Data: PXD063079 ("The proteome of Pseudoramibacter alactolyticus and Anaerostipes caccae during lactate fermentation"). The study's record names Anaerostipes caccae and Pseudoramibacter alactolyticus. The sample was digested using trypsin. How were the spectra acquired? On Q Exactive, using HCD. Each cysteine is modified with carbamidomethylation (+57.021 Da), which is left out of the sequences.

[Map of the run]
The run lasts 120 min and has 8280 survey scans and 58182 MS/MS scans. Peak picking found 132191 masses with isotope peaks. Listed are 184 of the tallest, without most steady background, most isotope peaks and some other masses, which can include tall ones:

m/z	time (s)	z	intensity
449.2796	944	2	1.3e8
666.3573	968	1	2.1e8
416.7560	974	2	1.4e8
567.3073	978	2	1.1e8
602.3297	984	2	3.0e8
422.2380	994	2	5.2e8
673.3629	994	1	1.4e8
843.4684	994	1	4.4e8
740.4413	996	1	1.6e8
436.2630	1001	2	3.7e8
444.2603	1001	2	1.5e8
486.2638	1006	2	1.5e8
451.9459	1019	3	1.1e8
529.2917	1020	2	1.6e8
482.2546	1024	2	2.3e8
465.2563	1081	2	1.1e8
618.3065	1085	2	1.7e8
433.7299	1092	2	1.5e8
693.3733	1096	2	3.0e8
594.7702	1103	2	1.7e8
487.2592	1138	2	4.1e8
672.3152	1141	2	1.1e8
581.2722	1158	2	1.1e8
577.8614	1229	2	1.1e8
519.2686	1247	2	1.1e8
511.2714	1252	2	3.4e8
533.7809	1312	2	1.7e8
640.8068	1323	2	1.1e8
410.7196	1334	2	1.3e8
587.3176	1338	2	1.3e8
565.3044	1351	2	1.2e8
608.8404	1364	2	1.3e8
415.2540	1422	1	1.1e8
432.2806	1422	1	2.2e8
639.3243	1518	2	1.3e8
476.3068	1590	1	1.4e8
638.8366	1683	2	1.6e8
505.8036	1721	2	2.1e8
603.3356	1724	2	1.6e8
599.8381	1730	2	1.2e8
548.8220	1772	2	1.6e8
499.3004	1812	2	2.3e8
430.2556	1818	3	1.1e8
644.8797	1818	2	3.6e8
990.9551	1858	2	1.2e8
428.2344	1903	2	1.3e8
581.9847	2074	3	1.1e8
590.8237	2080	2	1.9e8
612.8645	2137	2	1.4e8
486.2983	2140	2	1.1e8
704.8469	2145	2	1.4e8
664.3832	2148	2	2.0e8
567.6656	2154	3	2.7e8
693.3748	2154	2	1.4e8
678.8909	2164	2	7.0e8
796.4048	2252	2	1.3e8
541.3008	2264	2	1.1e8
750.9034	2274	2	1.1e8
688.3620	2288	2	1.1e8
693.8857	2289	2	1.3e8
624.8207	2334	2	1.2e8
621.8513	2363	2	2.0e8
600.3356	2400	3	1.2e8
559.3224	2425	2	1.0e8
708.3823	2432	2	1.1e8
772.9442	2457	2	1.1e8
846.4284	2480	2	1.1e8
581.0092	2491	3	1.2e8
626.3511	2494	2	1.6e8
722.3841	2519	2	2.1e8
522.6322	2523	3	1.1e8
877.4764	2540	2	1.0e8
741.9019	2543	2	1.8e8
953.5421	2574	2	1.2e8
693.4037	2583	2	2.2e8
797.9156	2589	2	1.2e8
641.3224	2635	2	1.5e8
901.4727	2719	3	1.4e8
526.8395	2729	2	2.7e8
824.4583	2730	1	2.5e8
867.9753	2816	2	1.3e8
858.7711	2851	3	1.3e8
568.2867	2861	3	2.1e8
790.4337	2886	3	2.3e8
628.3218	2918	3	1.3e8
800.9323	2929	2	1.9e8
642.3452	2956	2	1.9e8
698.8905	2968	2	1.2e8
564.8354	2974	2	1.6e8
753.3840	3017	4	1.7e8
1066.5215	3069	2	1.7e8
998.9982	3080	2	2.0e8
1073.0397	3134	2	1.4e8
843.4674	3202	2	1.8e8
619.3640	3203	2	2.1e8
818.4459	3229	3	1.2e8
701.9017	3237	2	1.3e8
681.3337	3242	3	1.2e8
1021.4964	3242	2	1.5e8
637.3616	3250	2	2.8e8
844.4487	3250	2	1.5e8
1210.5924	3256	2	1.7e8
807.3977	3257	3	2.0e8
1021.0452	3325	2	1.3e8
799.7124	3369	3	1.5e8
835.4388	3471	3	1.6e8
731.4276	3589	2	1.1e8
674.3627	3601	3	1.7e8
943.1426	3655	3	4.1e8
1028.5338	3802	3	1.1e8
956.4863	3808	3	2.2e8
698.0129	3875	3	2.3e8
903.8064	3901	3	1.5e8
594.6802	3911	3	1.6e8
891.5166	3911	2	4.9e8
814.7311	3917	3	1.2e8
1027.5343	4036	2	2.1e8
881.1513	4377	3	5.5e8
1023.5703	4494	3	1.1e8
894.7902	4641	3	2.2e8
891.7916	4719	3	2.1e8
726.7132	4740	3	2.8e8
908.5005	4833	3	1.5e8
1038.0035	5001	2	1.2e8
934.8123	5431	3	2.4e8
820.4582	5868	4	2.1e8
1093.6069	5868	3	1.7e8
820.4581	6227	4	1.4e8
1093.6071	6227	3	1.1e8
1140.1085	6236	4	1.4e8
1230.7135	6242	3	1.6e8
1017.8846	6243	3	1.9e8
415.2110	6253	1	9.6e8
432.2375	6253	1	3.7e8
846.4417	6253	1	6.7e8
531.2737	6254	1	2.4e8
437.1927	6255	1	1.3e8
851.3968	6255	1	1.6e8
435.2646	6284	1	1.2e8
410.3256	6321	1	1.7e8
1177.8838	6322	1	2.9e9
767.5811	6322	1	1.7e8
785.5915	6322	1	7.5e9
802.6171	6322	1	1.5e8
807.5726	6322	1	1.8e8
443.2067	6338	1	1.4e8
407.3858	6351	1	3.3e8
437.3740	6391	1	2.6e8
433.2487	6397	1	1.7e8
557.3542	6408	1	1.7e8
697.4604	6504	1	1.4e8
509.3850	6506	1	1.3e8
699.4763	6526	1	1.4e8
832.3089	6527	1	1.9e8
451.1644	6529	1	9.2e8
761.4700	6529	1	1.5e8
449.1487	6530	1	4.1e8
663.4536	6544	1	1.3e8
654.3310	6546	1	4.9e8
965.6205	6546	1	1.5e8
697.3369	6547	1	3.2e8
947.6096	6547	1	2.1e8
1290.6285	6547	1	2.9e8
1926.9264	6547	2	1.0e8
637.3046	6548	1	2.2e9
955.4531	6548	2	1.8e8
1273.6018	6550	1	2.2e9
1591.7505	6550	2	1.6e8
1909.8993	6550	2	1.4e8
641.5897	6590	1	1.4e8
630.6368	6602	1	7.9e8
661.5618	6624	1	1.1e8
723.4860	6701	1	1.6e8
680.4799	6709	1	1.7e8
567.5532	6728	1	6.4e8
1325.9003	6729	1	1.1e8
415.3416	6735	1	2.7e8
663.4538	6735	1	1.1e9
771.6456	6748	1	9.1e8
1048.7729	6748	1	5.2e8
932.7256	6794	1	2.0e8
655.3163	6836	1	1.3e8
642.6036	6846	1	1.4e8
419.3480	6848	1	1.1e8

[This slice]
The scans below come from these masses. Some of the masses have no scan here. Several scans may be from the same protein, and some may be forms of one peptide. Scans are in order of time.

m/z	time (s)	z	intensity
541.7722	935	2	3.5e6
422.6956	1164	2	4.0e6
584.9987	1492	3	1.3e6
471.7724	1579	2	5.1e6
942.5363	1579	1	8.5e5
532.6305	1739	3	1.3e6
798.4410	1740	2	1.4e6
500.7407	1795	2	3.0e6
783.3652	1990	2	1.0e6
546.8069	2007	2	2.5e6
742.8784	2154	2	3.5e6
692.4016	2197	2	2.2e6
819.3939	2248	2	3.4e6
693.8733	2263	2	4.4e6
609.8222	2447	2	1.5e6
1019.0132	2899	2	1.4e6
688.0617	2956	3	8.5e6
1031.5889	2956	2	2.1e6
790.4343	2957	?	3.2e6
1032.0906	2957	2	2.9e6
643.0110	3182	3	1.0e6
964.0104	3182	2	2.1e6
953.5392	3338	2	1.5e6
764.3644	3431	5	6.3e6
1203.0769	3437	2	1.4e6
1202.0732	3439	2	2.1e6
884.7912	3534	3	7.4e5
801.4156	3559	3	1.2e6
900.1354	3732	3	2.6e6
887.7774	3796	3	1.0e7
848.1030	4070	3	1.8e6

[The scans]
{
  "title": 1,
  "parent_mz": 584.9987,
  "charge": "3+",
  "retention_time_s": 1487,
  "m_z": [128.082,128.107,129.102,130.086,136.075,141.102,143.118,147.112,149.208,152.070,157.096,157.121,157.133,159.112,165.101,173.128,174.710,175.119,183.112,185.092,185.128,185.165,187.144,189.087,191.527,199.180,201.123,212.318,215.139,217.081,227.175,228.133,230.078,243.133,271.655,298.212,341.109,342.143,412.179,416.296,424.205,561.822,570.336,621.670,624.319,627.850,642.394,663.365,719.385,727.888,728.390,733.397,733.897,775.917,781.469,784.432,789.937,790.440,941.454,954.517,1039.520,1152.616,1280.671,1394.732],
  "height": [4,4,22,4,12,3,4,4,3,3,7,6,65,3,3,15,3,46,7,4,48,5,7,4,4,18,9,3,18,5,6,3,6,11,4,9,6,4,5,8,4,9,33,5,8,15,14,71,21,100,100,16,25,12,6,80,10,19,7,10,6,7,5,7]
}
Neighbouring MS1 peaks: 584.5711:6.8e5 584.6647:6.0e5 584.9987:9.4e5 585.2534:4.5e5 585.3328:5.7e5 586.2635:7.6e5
Assignments:
| m/z | ion |
|---|---|
| 175.12 | y1 |
| 416.30 | y3 |
| 642.39 | y5 |
| 570.34 | y9(2+) |
| 627.85 | y10(2+) |
| 663.37 | y11(2+) |
| 727.89 | y12(2+) |
| 784.43 | y13(2+) |
| 185.13 | b2 |
| 298.21 | b3 |
| 781.47 | y6-NH3 |
| 561.82 | y9-NH3(2+) |
| 775.92 | y13-NH3(2+) |
| 157.13 | a2 |
| 199.18 | internal-LI-CO |
| 215.14 | internal-IE-CO |
| 227.18 | internal-LI |
| 228.13 | internal-NL |
| 230.08 | internal-DN |
| 243.13 | internal-IE |
| 728.39 | y12(2+) M+1 |
Ranking:
  ALIEADNNLRPELKR as its M+1 isotope 0.99

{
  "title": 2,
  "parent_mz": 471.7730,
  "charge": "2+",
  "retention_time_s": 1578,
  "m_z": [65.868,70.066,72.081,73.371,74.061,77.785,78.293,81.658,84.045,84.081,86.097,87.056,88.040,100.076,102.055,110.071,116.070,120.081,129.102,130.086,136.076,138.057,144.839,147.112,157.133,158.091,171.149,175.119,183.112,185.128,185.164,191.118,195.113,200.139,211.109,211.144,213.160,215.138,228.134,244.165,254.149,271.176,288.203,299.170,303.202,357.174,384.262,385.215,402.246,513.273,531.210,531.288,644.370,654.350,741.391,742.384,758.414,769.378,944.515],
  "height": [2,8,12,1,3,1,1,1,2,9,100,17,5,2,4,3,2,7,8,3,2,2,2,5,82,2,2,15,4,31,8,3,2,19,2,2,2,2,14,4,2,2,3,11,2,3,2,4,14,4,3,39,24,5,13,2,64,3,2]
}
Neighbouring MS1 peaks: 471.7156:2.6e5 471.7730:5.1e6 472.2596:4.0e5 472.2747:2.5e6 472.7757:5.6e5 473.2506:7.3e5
Assignments:
| m/z | ion |
|---|---|
| 175.12 | y1 |
| 288.20 | y2 |
| 402.25 | y3 |
| 531.29 | y4 |
| 644.37 | y5 |
| 758.41 | y6 |
| 185.13 | b2 |
| 299.17 | b3 |
| 158.09 | y1-NH3 |
| 385.22 | y3-NH3 |
| 513.27 | y4-H2O |
| 741.39 | y6-NH3 |
| 157.13 | a2 |
| 271.18 | a3 |
| 200.14 | internal-LN-CO |
| 228.13 | internal-LN |
| 357.17 | internal-NIE |
| 84.05 | imm(E-H2O) |
| 86.10 | imm(L/I) |
| 87.06 | imm(N) |
| 102.06 | imm(E) |
Ranking:
  ALNIENIR 0.99

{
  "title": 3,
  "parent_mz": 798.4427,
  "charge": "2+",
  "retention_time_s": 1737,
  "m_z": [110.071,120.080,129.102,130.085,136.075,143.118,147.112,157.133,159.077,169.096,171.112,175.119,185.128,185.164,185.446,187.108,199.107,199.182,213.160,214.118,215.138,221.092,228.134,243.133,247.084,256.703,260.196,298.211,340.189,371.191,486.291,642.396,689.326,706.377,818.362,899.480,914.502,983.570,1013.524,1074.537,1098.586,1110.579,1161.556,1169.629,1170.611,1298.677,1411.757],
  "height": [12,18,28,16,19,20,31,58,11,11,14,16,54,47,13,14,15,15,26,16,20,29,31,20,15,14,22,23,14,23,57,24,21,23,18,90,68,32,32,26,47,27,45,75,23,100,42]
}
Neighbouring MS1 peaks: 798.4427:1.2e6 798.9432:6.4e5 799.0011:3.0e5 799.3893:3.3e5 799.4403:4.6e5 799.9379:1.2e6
Assignments:
| m/z | ion |
|---|---|
| 147.11 | y1 |
| 260.20 | y2 |
| 486.29 | y4 |
| 642.40 | y5 |
| 983.57 | y8 |
| 1098.59 | y9 |
| 1169.63 | y10 |
| 1298.68 | y11 |
| 1411.76 | y12 |
| 706.38 | y12(2+) |
| 185.13 | b2 |
| 298.21 | b3 |
| 1110.58 | b10 |
| 129.10 | y1-H2O |
| 130.09 | y1-NH3 |
| 157.13 | a2 |
| 215.14 | internal-IE-CO |
| 228.13 | internal-NL |
| 243.13 | internal-IE |
Ranking:
  ALIEADNNLRPELK 0.99

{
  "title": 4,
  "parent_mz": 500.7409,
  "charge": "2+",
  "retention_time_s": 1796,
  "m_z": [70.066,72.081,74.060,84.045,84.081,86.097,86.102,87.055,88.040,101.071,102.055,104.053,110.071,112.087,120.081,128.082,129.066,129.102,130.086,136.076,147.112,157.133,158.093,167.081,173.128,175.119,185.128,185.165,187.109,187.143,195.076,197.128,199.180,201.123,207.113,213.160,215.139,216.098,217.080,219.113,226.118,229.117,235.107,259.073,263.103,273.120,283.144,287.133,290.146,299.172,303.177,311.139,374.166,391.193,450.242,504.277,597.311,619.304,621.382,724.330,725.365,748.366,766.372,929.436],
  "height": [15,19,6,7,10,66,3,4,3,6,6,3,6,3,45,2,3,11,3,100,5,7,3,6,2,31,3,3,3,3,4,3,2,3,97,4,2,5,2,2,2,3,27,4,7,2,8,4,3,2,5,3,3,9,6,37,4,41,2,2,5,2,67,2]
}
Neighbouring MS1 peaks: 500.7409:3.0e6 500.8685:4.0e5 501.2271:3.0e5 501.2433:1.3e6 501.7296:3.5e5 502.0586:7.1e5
Assignments:
| m/z | ion |
|---|---|
| 175.12 | y1 |
| 290.15 | y2 |
| 391.19 | y3 |
| 504.28 | y4 |
| 619.30 | y5 |
| 766.37 | y6 |
| 929.44 | y7 |
| 235.11 | b2 |
| 158.09 | y1-NH3 |
| 273.12 | y2-NH3 |
| 374.17 | y3-NH3 |
| 748.37 | y6-H2O |
| 207.11 | a2 |
| 187.14 | internal-LT-CO |
| 197.13 | internal-LT-H2O |
| 201.12 | internal-DL-CO |
| 215.14 | internal-LT |
| 217.08 | internal-TD |
| 229.12 | internal-DL |
| 263.10 | internal-FD |
| 283.14 | internal-YF-CO |
| 311.14 | internal-YF |
| 74.06 | imm(T) |
| 86.10 | imm(L/I) |
| 88.04 | imm(D) |
| 112.09 | imm(R-NH3) |
| 120.08 | imm(F) |
| 136.08 | imm(Y) |
Ranking:
  AYFDLTDR 0.99

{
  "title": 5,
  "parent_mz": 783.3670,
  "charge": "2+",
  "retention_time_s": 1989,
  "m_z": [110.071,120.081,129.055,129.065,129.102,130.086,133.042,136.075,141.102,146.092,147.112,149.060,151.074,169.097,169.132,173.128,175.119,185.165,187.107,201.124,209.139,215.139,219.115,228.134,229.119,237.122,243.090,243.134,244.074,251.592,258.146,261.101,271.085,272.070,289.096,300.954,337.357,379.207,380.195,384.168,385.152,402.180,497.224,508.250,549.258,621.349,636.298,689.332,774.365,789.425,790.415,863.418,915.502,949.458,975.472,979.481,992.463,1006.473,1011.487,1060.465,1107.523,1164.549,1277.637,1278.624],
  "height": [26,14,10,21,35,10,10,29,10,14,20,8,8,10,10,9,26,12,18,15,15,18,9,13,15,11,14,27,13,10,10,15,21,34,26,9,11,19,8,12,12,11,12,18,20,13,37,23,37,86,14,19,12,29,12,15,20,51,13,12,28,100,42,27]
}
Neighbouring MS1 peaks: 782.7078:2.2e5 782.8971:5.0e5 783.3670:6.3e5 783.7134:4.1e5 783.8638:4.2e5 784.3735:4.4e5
Assignments:
| m/z | ion |
|---|---|
| 175.12 | y1 |
| 379.21 | y3 |
| 508.25 | y4 |
| 789.43 | y7 |
| 949.46 | y8 |
| 1006.47 | y9 |
| 1107.52 | y10 |
| 1164.55 | y11 |
| 1277.64 | y12 |
| 289.10 | b2 |
| 402.18 | b3 |
| 271.09 | b2-H2O |
| 272.07 | b2-NH3 |
| 384.17 | b3-H2O |
| 385.15 | b3-NH3 |
| 261.10 | a2 |
| 774.37 | precursor-H2O(2+) |
| 141.10 | internal-PA-CO |
| 169.10 | internal-PA |
| 215.14 | internal-LE-CO |
| 243.13 | internal-LE |
| 120.08 | imm(F) |
| 133.04 | imm(C(cam)) |
Ranking:
  QCIGTGCPALEFGR 0.99

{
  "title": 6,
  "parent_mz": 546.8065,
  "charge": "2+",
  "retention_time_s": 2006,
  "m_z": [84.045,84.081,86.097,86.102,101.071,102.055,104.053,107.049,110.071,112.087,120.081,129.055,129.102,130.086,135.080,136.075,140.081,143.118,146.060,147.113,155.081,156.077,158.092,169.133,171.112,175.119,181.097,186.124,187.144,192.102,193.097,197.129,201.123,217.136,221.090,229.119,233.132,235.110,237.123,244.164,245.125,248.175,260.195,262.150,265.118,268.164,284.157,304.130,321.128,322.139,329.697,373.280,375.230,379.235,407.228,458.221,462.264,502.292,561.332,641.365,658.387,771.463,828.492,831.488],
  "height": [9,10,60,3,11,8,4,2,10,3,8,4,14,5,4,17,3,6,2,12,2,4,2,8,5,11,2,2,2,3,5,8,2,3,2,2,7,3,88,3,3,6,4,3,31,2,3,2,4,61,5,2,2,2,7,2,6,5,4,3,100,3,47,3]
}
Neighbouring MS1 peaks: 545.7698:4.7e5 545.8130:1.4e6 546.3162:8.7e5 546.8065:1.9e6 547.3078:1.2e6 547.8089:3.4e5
Assignments:
| m/z | ion |
|---|---|
| 175.12 | y1 |
| 262.15 | y2 |
| 375.23 | y3 |
| 462.26 | y4 |
| 561.33 | y5 |
| 658.39 | y6 |
| 329.70 | y6(2+) |
| 771.46 | y7 |
| 828.49 | y8 |
| 265.12 | b2 |
| 322.14 | b3 |
| 158.09 | y1-NH3 |
| 245.13 | y2-NH3 |
| 641.37 | y6-NH3 |
| 304.13 | b3-H2O |
| 237.12 | a2 |
| 143.12 | internal-GL-CO |
| 169.13 | internal-PV-CO |
| 171.11 | internal-GL |
| 193.10 | internal-YG-CO |
| 197.13 | internal-PV |
| 201.12 | internal-SI |
| 221.09 | internal-YG |
| 268.16 | internal-GLP |
| 86.10 | imm(L/I) |
| 112.09 | imm(R-NH3) |
| 136.08 | imm(Y) |
Ranking:
  TYGLPVSISR 0.99

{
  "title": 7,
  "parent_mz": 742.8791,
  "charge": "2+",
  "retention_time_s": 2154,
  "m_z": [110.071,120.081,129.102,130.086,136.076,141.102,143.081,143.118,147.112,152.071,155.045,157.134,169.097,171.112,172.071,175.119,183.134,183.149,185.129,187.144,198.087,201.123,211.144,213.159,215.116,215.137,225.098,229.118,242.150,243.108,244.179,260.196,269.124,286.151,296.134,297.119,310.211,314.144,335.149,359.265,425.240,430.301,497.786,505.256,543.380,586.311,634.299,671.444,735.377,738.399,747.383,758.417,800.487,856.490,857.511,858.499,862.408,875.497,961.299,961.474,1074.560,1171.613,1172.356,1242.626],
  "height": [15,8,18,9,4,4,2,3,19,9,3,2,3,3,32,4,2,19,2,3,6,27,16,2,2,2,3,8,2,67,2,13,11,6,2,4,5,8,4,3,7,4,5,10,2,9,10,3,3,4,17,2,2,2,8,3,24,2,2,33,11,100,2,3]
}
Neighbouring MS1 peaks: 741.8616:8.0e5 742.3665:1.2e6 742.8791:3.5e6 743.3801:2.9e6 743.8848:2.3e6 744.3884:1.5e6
Assignments:
| m/z | ion |
|---|---|
| 175.12 | y1 |
| 335.15 | y2 |
| 505.26 | y4 |
| 634.30 | y5 |
| 747.38 | y6 |
| 862.41 | y7 |
| 961.47 | y8 |
| 1074.56 | y9 |
| 1171.61 | y10 |
| 586.31 | y10(2+) |
| 172.07 | b2 |
| 243.11 | b3 |
| 314.14 | b4 |
| 155.05 | b2-NH3 |
| 225.10 | b3-H2O |
| 296.13 | b4-H2O |
| 297.12 | b4-NH3 |
| 215.12 | a3 |
| 286.15 | a4 |
| 141.10 | internal-AP-CO |
| 143.08 | internal-AA |
| 143.12 | internal-AV-CO |
| 169.10 | internal-AP |
| 171.11 | internal-AV |
| 183.15 | internal-PI-CO |
| 201.12 | internal-DI-CO |
| 211.14 | internal-PI |
| 213.16 | internal-IV |
| 229.12 | internal-DI |
| 310.21 | internal-PIV |
| 425.24 | internal-PIVD |
Ranking:
  GNAAPIVDIEAVCR 0.99

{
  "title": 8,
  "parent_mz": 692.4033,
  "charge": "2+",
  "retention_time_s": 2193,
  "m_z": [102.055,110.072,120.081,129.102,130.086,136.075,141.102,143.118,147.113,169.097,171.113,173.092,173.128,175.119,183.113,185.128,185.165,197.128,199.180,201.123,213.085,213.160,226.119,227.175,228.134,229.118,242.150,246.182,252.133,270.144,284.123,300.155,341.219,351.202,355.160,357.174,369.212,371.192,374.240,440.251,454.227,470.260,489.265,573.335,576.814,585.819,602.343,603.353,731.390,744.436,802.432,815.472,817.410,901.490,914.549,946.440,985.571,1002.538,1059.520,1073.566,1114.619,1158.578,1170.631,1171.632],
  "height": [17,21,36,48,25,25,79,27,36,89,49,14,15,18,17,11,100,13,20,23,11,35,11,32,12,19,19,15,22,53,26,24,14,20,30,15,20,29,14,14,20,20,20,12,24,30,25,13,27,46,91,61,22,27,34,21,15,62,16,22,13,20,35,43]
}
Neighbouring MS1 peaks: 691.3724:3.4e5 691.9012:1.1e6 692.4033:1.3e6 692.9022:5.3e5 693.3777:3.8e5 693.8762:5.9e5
Assignments:
| m/z | ion |
|---|---|
| 175.12 | y1 |
| 744.44 | y8 |
| 815.47 | y9 |
| 914.55 | y10 |
| 985.57 | y11 |
| 1114.62 | y12 |
| 171.11 | b2 |
| 470.26 | b5 |
| 143.12 | a2 |
| 102.06 | imm(E) |
Ranking:
  VAVEAVAGASIAGIR 0.99

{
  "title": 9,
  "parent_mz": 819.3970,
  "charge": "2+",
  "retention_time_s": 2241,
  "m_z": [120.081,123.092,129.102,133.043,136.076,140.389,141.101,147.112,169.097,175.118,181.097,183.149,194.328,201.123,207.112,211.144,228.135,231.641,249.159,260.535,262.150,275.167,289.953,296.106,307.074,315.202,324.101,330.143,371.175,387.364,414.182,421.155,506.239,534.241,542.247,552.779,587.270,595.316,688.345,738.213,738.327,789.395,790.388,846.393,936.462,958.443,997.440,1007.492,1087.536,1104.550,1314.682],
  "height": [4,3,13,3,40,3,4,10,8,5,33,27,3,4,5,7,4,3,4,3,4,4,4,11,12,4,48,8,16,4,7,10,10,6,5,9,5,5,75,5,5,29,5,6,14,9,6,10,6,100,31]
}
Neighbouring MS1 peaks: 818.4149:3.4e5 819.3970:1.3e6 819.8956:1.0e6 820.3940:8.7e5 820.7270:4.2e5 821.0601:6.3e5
Assignments:
| m/z | ion |
|---|---|
| 147.11 | y1 |
| 275.17 | y2 |
| 688.35 | y6 |
| 789.40 | y7 |
| 936.46 | y8 |
| 1007.49 | y9 |
| 1104.55 | y10 |
| 552.78 | y10(2+) |
| 1314.68 | y12 |
| 324.10 | b2 |
| 421.16 | b3 |
| 534.24 | b4 |
| 129.10 | y1-H2O |
| 1087.54 | y10-NH3 |
| 296.11 | a2 |
| 506.24 | a4 |
| 141.10 | internal-PA-CO |
| 169.10 | internal-PA |
| 183.15 | internal-PL-CO |
| 211.14 | internal-PL |
| 371.18 | internal-CPL |
| 414.18 | internal-PGMQ |
| 120.08 | imm(F) |
| 133.04 | imm(C(cam)) |
| 136.08 | imm(Y) |
Ranking:
  YCPLPAFTPGMQQK 0.99

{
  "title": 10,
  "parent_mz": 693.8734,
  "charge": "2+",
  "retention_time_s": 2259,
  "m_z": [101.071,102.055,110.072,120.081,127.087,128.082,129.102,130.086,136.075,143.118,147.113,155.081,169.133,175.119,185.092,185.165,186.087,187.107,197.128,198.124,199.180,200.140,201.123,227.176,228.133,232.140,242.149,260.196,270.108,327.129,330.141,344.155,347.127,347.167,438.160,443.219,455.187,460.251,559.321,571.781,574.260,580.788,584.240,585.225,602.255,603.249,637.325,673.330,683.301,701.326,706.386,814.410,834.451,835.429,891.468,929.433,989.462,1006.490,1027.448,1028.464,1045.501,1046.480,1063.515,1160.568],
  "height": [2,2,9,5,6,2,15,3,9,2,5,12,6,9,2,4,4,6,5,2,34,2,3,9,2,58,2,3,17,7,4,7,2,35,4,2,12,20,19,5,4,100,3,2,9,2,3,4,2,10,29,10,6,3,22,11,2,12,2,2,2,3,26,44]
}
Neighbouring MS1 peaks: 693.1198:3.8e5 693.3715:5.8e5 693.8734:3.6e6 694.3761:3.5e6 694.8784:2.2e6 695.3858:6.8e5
Assignments:
| m/z | ion |
|---|---|
| 175.12 | y1 |
| 232.14 | y2 |
| 347.17 | y3 |
| 460.25 | y4 |
| 559.32 | y5 |
| 706.39 | y6 |
| 834.45 | y7 |
| 891.47 | y8 |
| 1006.49 | y9 |
| 1063.52 | y10 |
| 1160.57 | y11 |
| 580.79 | y11(2+) |
| 637.33 | y12(2+) |
| 227.18 | b2 |
| 330.14 | y3-NH3 |
| 989.46 | y9-NH3 |
| 1045.50 | y10-H2O |
| 1046.48 | y10-NH3 |
| 571.78 | y11-H2O(2+) |
| 199.18 | a2 |
| 127.09 | internal-PG-CO |
| 155.08 | internal-PG |
| 186.09 | internal-GQ |
| 270.11 | internal-PGD |
| 327.13 | internal-PGDG |
| 455.19 | internal-PGDGQ |
| 602.26 | internal-PGDGQF |
| 101.07 | imm(Q) |
| 120.08 | imm(F) |
Ranking:
  LLPGDGQFVIN[Deamidated]GR 0.99

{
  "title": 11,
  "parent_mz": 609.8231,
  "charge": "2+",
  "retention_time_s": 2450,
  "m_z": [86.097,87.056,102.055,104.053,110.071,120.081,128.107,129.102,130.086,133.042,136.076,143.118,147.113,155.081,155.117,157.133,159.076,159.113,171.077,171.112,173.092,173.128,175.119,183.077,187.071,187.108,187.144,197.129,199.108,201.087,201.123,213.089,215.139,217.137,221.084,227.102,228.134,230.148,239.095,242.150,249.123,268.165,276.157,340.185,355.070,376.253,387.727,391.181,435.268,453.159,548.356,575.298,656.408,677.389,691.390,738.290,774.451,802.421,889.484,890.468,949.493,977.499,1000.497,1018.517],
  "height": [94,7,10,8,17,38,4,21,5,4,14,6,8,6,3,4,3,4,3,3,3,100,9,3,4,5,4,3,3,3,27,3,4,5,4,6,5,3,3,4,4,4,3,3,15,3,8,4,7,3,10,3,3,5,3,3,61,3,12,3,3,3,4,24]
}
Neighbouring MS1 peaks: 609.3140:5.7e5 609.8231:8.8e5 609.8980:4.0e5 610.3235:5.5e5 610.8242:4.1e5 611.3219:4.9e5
Assignments:
| m/z | ion |
|---|---|
| 175.12 | y1 |
| 435.27 | y3 |
| 548.36 | y4 |
| 677.39 | y5 |
| 774.45 | y6 |
| 387.73 | y6(2+) |
| 889.48 | y7 |
| 1018.52 | y8 |
| 201.12 | b2 |
| 1000.50 | y8-H2O |
| 173.13 | a2 |
| 199.11 | internal-PE-CO |
| 213.09 | internal-DP |
| 227.10 | internal-PE |
| 340.19 | internal-PEI |
| 86.10 | imm(L/I) |
| 102.06 | imm(E) |
| 120.08 | imm(F) |
Ranking:
  SIEDPEIFLR 0.99

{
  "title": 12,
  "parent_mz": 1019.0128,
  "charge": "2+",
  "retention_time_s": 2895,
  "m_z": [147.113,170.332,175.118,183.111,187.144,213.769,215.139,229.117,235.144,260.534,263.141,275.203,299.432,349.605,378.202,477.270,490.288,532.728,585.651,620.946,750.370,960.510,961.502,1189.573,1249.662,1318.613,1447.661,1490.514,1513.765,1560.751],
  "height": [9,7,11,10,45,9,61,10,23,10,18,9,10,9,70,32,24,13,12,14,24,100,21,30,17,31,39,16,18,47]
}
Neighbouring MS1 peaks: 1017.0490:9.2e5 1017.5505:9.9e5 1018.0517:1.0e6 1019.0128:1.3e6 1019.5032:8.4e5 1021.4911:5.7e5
Assignments:
| m/z | ion |
|---|---|
| 147.11 | y1 |
| 490.29 | y4 |
| 750.37 | y6 |
| 960.51 | y8 |
| 1189.57 | y10 |
| 1318.61 | y11 |
| 1447.66 | y12 |
| 1560.75 | y13 |
| 215.14 | b2 |
| 378.20 | b3 |
| 477.27 | b4 |
| 187.14 | a2 |
| 235.14 | internal-YV-CO |
| 263.14 | internal-YV |
Ranking:
  TIYVLEENDPIMETEIK 0.99

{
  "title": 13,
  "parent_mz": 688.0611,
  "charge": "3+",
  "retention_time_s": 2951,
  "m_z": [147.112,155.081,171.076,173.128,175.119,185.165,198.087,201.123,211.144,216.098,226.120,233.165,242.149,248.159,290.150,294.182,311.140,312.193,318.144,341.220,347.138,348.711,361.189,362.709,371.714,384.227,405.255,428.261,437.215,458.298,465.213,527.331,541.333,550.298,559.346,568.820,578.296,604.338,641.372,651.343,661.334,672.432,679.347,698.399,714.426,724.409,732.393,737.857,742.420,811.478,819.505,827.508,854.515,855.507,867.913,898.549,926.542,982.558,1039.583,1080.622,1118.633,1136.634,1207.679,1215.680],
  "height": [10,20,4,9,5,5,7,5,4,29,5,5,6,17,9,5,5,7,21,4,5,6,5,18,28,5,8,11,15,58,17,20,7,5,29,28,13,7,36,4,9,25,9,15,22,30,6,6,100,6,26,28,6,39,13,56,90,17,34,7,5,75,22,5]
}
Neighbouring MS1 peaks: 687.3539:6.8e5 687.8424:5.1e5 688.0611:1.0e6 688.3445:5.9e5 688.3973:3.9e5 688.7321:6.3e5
Assignments:
| m/z | ion |
|---|---|
| 147.11 | y1 |
| 248.16 | y2 |
| 458.30 | y4 |
| 559.35 | y5 |
| 672.43 | y6 |
| 819.51 | y7 |
| 982.56 | y8 |
| 1039.58 | y9 |
| 1136.63 | y10 |
| 568.82 | y10(2+) |
| 1207.68 | y11 |
| 604.34 | y11(2+) |
| 428.26 | b4 |
| 527.33 | b5 |
| 641.37 | b6 |
| 742.42 | b7 |
| 371.71 | b7(2+) |
| 855.51 | b8 |
| 926.54 | b9 |
| 1080.62 | b11 |
| 541.33 | y5-H2O |
| 1118.63 | y10-H2O |
| 724.41 | b7-H2O |
| 362.71 | b7-H2O(2+) |
| 714.43 | a7 |
| 827.51 | a8 |
| 898.55 | a9 |
| 155.08 | internal-PG |
| 173.13 | internal-TV-CO |
| 198.09 | internal-NT-H2O |
| 201.12 | internal-TV |
| 211.14 | internal-PL |
| 216.10 | internal-NT |
| 226.12 | internal-APG |
| 294.18 | internal-ITP-H2O |
| 311.14 | internal-YF |
| 312.19 | internal-ITP |
| 318.14 | internal-PGY |
| 465.21 | internal-PGYF |
| 578.30 | internal-PGYFI |
| 679.35 | internal-PGYFIT |
Ranking:
  RGITVNTIAPGYFITPLTK 0.99

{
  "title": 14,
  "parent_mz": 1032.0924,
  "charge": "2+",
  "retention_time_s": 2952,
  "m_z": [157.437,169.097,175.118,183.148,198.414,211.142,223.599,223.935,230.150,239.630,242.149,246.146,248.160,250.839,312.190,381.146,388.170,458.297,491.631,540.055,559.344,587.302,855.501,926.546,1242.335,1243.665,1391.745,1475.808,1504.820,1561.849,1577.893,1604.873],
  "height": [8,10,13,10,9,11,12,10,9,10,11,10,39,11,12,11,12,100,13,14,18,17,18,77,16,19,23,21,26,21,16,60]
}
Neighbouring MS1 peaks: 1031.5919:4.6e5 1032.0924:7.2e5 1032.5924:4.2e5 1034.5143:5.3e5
Assignments:
| m/z | ion |
|---|---|
| 248.16 | y2 |
| 458.30 | y4 |
| 559.34 | y5 |
| 855.50 | b8 |
| 926.55 | b9 |
| 1243.67 | b12 |
| 1604.87 | b15 |
| 230.15 | y2-H2O |
| 169.10 | internal-AP |
| 183.15 | internal-PL-CO |
| 211.14 | internal-PL |
| 312.19 | internal-ITP |
Ranking:
  RGITVNTIAPGYFITPLTK as its M+1 isotope 0.90

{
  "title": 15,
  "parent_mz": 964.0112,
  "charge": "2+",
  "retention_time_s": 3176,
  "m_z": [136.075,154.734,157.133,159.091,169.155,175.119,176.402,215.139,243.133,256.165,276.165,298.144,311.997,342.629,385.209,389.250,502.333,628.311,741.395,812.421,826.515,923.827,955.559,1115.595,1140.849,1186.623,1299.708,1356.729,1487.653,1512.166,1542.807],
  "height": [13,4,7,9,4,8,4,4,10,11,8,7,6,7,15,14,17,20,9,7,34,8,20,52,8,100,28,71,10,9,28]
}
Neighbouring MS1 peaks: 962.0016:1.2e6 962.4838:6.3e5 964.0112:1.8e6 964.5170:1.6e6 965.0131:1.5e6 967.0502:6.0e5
Assignments:
| m/z | ion |
|---|---|
| 175.12 | y1 |
| 276.17 | y2 |
| 389.25 | y3 |
| 502.33 | y4 |
| 826.52 | y8 |
| 955.56 | y9 |
| 1115.60 | y10 |
| 1186.62 | y11 |
| 1299.71 | y12 |
| 1356.73 | y13 |
| 1542.81 | y14 |
| 256.17 | b3 |
| 385.21 | b4 |
| 628.31 | b6 |
| 741.40 | b7 |
| 812.42 | b8 |
| 215.14 | internal-IT |
| 243.13 | internal-LE |
| 159.09 | imm(W) |
Ranking:
  AALEWGIACEGPAVIITR 0.99

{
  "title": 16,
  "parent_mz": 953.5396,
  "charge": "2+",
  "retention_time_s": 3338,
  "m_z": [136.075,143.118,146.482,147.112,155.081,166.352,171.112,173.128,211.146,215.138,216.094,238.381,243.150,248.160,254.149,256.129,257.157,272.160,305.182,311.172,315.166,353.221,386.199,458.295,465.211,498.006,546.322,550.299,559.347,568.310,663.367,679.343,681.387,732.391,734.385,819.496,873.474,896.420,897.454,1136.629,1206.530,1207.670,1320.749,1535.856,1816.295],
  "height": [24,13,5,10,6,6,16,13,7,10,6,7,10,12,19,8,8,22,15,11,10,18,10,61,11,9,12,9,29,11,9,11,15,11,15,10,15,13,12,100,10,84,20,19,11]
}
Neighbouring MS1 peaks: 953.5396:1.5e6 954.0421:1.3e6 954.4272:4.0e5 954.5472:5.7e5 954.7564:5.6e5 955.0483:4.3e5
Against scan 13, the neutral mass is about 156.10 Da lighter. Recurring here: that scan's y1, y2, y4, y5, y7, y10 and y11. Shifted by that mass: scan 13's b4 to 272.16 (b3 here).
Assignments:
| m/z | ion |
|---|---|
| 147.11 | y1 |
| 248.16 | y2 |
| 458.30 | y4 |
| 559.35 | y5 |
| 819.50 | y7 |
| 1136.63 | y10 |
| 1207.67 | y11 |
| 1320.75 | y12 |
| 1535.86 | y14 |
| 171.11 | b2 |
| 272.16 | b3 |
| 254.15 | b3-H2O |
| 353.22 | b4-H2O |
| 568.31 | b6-H2O |
| 681.39 | b7-H2O |
| 143.12 | a2 |
| 155.08 | internal-PG |
| 215.14 | internal-IT |
| 315.17 | internal-TVN |
| 465.21 | internal-PGYF |
| 679.34 | internal-PGYFIT |
| 136.08 | imm(Y) |
Ranking:
  GITVNTIAPGYFITPLTK 0.99

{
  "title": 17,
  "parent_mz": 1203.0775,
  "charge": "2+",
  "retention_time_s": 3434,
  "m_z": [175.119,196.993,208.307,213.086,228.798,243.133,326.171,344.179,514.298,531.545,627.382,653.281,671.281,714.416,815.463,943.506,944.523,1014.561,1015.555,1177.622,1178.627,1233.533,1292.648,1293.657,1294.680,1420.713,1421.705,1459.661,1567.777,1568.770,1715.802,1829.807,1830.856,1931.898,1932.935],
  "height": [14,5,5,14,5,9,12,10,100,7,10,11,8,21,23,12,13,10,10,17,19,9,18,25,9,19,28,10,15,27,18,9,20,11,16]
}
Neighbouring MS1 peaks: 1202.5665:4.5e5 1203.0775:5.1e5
Assignments:
| m/z | ion |
|---|---|
| 175.12 | y1 |
| 514.30 | y4 |
| 627.38 | y5 |
| 714.42 | y6 |
| 815.46 | y7 |
| 1014.56 | y9 |
| 1177.62 | y10 |
| 1292.65 | y11 |
| 1420.71 | y12 |
| 1567.78 | y13 |
| 344.18 | b3 |
| 213.09 | b2-H2O |
| 326.17 | b3-H2O |
| 671.28 | b6-H2O |
| 243.13 | internal-LE |
| 1178.63 | y10 M+1 |
| 1293.66 | y11 M+1 |
| 1421.71 | y12 M+1 |
| 1568.77 | y13 M+1 |
Ranking:
  ETLETDFFQDYAQTSIPLER as its M+2 isotope 0.80
  ETLETDFFQ[Deamidated]DYAQTSIPLER as its M+1 isotope 0.15

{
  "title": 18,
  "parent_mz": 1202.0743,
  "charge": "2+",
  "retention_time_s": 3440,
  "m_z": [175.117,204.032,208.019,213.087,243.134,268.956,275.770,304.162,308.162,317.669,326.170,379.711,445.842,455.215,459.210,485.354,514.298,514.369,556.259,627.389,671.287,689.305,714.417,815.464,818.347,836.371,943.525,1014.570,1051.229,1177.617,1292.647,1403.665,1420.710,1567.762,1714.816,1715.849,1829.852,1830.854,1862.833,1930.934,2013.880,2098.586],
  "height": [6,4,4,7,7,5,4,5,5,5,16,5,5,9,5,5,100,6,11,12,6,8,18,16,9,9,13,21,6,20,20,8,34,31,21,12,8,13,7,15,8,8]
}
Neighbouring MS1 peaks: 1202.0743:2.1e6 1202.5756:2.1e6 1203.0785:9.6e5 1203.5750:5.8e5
Assignments:
| m/z | ion |
|---|---|
| 175.12 | y1 |
| 304.16 | y2 |
| 514.30 | y4 |
| 627.39 | y5 |
| 714.42 | y6 |
| 815.46 | y7 |
| 943.53 | y8 |
| 1014.57 | y9 |
| 1177.62 | y10 |
| 1292.65 | y11 |
| 1420.71 | y12 |
| 1567.76 | y13 |
| 1714.82 | y14 |
| 1829.85 | y15 |
| 1930.93 | y16 |
| 689.31 | b6 |
| 836.37 | b7 |
| 1403.67 | y12-NH3 |
| 213.09 | b2-H2O |
| 326.17 | b3-H2O |
| 455.22 | b4-H2O |
| 556.26 | b5-H2O |
| 671.29 | b6-H2O |
| 818.35 | b7-H2O |
| 243.13 | internal-LE |
| 459.21 | internal-LETD |
| 1830.85 | y15 M+1 |
Ranking:
  ETLETDFFQDYAQTSIPLER 0.99

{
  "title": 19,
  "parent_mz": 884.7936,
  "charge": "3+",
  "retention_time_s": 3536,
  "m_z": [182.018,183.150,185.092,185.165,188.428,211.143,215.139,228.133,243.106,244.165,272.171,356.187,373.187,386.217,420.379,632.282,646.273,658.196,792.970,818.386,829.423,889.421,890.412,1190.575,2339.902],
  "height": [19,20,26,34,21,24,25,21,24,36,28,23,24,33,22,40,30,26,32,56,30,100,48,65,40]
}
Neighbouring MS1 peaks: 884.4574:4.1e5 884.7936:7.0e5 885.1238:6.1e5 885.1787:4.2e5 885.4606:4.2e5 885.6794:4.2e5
Assignments:
| m/z | ion |
|---|---|
| 272.17 | y2 |
| 386.22 | y3 |
| 632.28 | y5 |
| 818.39 | y7 |
| 889.42 | y8 |
| 1190.58 | y11 |
| 373.19 | b3 |
| 185.17 | a2 |
| 215.14 | internal-LT |
| 228.13 | internal-NL |
| 243.11 | internal-AGN |
Ranking:
  VICLDKLTYAGNLSTLASVMDNPR as its M+1 isotope 0.90

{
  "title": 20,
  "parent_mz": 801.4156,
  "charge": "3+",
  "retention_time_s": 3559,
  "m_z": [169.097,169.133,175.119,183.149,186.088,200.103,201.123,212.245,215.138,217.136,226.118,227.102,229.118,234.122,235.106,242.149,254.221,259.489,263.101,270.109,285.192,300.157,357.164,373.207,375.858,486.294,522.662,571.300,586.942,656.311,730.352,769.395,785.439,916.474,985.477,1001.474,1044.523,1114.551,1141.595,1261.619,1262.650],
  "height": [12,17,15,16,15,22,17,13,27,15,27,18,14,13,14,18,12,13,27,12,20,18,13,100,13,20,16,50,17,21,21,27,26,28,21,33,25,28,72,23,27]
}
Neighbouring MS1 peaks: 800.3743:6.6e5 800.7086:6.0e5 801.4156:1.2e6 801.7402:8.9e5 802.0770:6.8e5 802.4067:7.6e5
Assignments:
| m/z | ion |
|---|---|
| 373.21 | y3 |
| 486.29 | y4 |
| 785.44 | y7 |
| 916.47 | y8 |
| 1044.52 | y9 |
| 1141.60 | y10 |
| 571.30 | y10(2+) |
| 200.10 | b3 |
| 1001.47 | b10 |
| 1114.55 | b11 |
| 1261.62 | b12 |
| 201.12 | internal-ID-CO |
| 226.12 | internal-PQ |
| 227.10 | internal-PE |
| 229.12 | internal-ID |
| 242.15 | internal-AGI |
| 300.16 | internal-GEL |
Ranking:
  AAGIDCIGKDLFPQMGELLPEK 0.90

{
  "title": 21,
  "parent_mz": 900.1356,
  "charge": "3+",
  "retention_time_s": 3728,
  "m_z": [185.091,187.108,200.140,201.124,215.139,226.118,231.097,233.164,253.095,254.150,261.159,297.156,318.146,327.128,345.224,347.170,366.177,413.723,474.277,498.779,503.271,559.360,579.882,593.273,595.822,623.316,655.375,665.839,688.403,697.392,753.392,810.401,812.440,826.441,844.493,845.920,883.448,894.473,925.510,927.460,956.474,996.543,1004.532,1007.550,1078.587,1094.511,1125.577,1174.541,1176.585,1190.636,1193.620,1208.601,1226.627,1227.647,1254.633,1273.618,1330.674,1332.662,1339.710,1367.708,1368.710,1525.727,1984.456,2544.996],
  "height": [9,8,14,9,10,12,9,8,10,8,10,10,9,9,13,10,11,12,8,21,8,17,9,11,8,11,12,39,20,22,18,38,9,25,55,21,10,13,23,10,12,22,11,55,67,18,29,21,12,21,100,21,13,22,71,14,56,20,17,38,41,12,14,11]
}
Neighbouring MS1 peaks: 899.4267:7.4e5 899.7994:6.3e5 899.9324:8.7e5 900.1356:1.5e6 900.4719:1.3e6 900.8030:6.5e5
Assignments:
| m/z | ion |
|---|---|
| 345.22 | y3 |
| 559.36 | y5 |
| 688.40 | y6 |
| 844.49 | y8 |
| 1007.55 | y9 |
| 1078.59 | y10 |
| 1193.62 | y11 |
| 1330.67 | y12 |
| 665.84 | y12(2+) |
| 697.39 | b6 |
| 826.44 | b7 |
| 413.72 | b7(2+) |
| 925.51 | b8 |
| 996.54 | b9 |
| 498.78 | b9(2+) |
| 1125.58 | b10 |
| 1254.63 | b11 |
| 1367.71 | b12 |
| 810.40 | b14(2+) |
| 845.92 | b15(2+) |
| 927.46 | b16(2+) |
| 1176.59 | y11-NH3 |
| 215.14 | internal-TL |
| 231.10 | internal-ET |
| 366.18 | internal-IHD |
| 1368.71 | b12 M+1 |
Ranking:
  RQALIDEVAEEIHDAYGVETLAVR as its M+1 isotope 0.99

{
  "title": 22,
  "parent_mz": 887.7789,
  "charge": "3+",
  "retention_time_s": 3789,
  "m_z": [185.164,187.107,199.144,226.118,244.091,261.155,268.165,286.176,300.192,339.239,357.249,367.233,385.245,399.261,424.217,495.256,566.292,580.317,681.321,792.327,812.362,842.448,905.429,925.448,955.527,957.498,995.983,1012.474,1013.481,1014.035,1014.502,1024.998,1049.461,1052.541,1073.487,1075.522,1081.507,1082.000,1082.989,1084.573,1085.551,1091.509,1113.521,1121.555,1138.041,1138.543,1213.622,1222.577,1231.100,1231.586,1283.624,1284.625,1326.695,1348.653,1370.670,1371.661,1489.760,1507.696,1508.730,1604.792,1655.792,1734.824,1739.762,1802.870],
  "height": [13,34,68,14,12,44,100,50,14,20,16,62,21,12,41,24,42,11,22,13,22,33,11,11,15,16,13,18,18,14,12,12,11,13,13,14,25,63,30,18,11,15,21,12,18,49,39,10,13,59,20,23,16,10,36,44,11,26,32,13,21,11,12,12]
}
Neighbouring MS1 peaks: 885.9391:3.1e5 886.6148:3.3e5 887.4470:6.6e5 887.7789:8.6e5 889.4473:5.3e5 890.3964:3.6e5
Assignments:
| m/z | ion |
|---|---|
| 261.16 | y2 |
| 424.22 | y3 |
| 495.26 | y4 |
| 566.29 | y5 |
| 681.32 | y6 |
| 812.36 | y7 |
| 925.45 | y8 |
| 1012.47 | y9 |
| 1113.52 | y10 |
| 1283.62 | y12 |
| 1370.67 | y13 |
| 1507.70 | y14 |
| 1081.51 | y20(2+) |
| 1138.04 | y21(2+) |
| 1231.10 | y23(2+) |
| 199.14 | b2 |
| 286.18 | b3 |
| 385.25 | b4 |
| 1222.58 | y23-NH3(2+) |
| 268.17 | b3-H2O |
| 367.23 | b4-H2O |
| 357.25 | a4 |
| 187.11 | internal-VS |
| 300.19 | internal-SVI |
| 399.26 | internal-VSVI |
| 1013.48 | y9 M+1 |
| 1082.00 | y20(2+) M+1 |
| 1138.54 | y21(2+) M+1 |
| 1284.63 | y12 M+1 |
Ranking:
  VVSVIGDSTFFHSGITSLMDAAYNK as its M+2 isotope 0.99

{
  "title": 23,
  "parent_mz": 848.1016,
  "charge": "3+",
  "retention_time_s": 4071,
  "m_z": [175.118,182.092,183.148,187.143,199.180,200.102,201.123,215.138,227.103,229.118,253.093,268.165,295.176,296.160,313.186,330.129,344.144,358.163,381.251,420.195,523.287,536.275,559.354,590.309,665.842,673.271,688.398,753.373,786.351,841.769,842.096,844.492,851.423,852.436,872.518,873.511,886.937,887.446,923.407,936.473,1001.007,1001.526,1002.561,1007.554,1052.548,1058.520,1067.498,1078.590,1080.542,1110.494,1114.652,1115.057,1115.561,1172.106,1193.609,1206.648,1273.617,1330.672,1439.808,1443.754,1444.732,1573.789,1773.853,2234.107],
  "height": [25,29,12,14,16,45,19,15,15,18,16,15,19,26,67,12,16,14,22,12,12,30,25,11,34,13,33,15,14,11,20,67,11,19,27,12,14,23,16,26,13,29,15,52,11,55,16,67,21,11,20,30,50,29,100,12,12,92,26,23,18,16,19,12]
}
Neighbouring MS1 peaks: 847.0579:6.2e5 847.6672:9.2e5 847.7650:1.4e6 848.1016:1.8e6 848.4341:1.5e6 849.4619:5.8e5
Assignments:
| m/z | ion |
|---|---|
| 175.12 | y1 |
| 559.35 | y5 |
| 688.40 | y6 |
| 844.49 | y8 |
| 1007.55 | y9 |
| 1078.59 | y10 |
| 1193.61 | y11 |
| 1330.67 | y12 |
| 665.84 | y12(2+) |
| 1443.75 | y13 |
| 851.42 | y15(2+) |
| 886.94 | y16(2+) |
| 936.47 | y17(2+) |
| 1001.01 | y18(2+) |
| 1058.52 | y19(2+) |
| 1115.06 | y20(2+) |
| 200.10 | b2 |
| 313.19 | b3 |
| 182.09 | b2-H2O |
| 295.18 | b3-H2O |
| 296.16 | b3-NH3 |
| 523.29 | b5-H2O |
| 841.77 | precursor-H2O(3+) |
| 842.10 | precursor-NH3(3+) |
| 187.14 | internal-TL-CO |
| 201.12 | internal-ID-CO |
| 215.14 | internal-TL |
| 229.12 | internal-ID |
| 253.09 | internal-HD |
| 330.13 | internal-AEE |
| 344.14 | internal-DEV |
| 358.16 | internal-IDE |
| 887.45 | y16(2+) M+1 |
| 1115.56 | y20(2+) M+1 |
Ranking:
  QALIDEVAEEIHDAYGVETLAVR as its M+1 isotope 0.99

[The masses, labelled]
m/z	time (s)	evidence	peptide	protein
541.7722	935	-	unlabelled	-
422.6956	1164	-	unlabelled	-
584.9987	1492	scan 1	ALIEADNNLRPELKR as its M+1 isotope	rpsI
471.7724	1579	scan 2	ALNIENIR	iorA
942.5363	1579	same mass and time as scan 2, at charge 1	ALNIENIR	iorA
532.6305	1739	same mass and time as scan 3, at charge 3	ALIEADNNLRPELK	rpsI
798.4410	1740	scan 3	ALIEADNNLRPELK	rpsI
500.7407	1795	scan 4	AYFDLTDR	Oxidoreductase, short chain dehydrogenase/reductase family protein (E6MHG8)
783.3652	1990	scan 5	QCIGTGCPALEFGR	iorA
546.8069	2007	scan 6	TYGLPVSISR	rfbB
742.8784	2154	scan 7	GNAAPIVDIEAVCR	iorA
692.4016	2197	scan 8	VAVEAVAGASIAGIR	iorA
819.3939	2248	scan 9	YCPLPAFTPGMQQK	iorA
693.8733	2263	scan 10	LLPGDGQFVIN[Deamidated]GR	rpsI
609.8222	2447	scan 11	SIEDPEIFLR	rfbB
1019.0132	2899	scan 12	TIYVLEENDPIMETEIK	iorA
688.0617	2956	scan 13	RGITVNTIAPGYFITPLTK	Oxidoreductase, short chain dehydrogenase/reductase family protein (E6MHG8)
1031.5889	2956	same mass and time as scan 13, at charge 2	RGITVNTIAPGYFITPLTK	Oxidoreductase, short chain dehydrogenase/reductase family protein (E6MHG8)
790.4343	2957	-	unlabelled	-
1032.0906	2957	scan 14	RGITVNTIAPGYFITPLTK as its M+1 isotope	Oxidoreductase, short chain dehydrogenase/reductase family protein (E6MHG8)
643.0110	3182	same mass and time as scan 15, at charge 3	AALEWGIACEGPAVIITR	iorA
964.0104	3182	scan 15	AALEWGIACEGPAVIITR	iorA
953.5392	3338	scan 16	GITVNTIAPGYFITPLTK	Oxidoreductase, short chain dehydrogenase/reductase family protein (E6MHG8)
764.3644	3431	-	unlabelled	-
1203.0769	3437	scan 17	ETLETDFFQDYAQTSIPLER as its M+2 isotope (uncertain)	Oxidoreductase, short chain dehydrogenase/reductase family protein (E6MHG8)
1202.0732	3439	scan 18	ETLETDFFQDYAQTSIPLER	Oxidoreductase, short chain dehydrogenase/reductase family protein (E6MHG8)
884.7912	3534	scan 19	VICLDKLTYAGNLSTLASVMDNPR as its M+1 isotope	rfbB
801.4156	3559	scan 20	AAGIDCIGKDLFPQMGELLPEK	iorA
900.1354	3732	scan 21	RQALIDEVAEEIHDAYGVETLAVR as its M+1 isotope	Oxidoreductase, short chain dehydrogenase/reductase family protein (E6MHG8)
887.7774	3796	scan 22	VVSVIGDSTFFHSGITSLMDAAYNK as its M+2 isotope	iorA
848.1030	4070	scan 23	QALIDEVAEEIHDAYGVETLAVR as its M+1 isotope	Oxidoreductase, short chain dehydrogenase/reductase family protein (E6MHG8)

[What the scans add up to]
- Scans 1, 3 and 10: 3 peptides of Small ribosomal subunit protein uS9 (rpsI, E6MHJ0). These scans cover residues 21-33 and 86-100 of its 130 residues.
- Scans 2, 5, 7, 8, 9, 12, 15, 20 and 22: 9 peptides of Indolepyruvate oxidoreductase subunit IorA (iorA, E6MF40). These scans cover residues 54-68, 189-202, 274-312, 407-431, 461-482, 494-511 and 547-560 of its 591 residues.
- Scans 4, 13, 14, 16, 17, 18, 21 and 23: 6 peptides of Oxidoreductase, short chain dehydrogenase/reductase family protein (HMP0721_1453, E6MHG8). These scans cover residues 3-10, 42-65 and 183-221 of its 257 residues.
- Scans 6, 11 and 19: 3 peptides of dTDP-glucose 4,6-dehydratase (rfbB, E6MDK6). These scans cover residues 30-53, 91-100 and 171-180 of its 343 residues.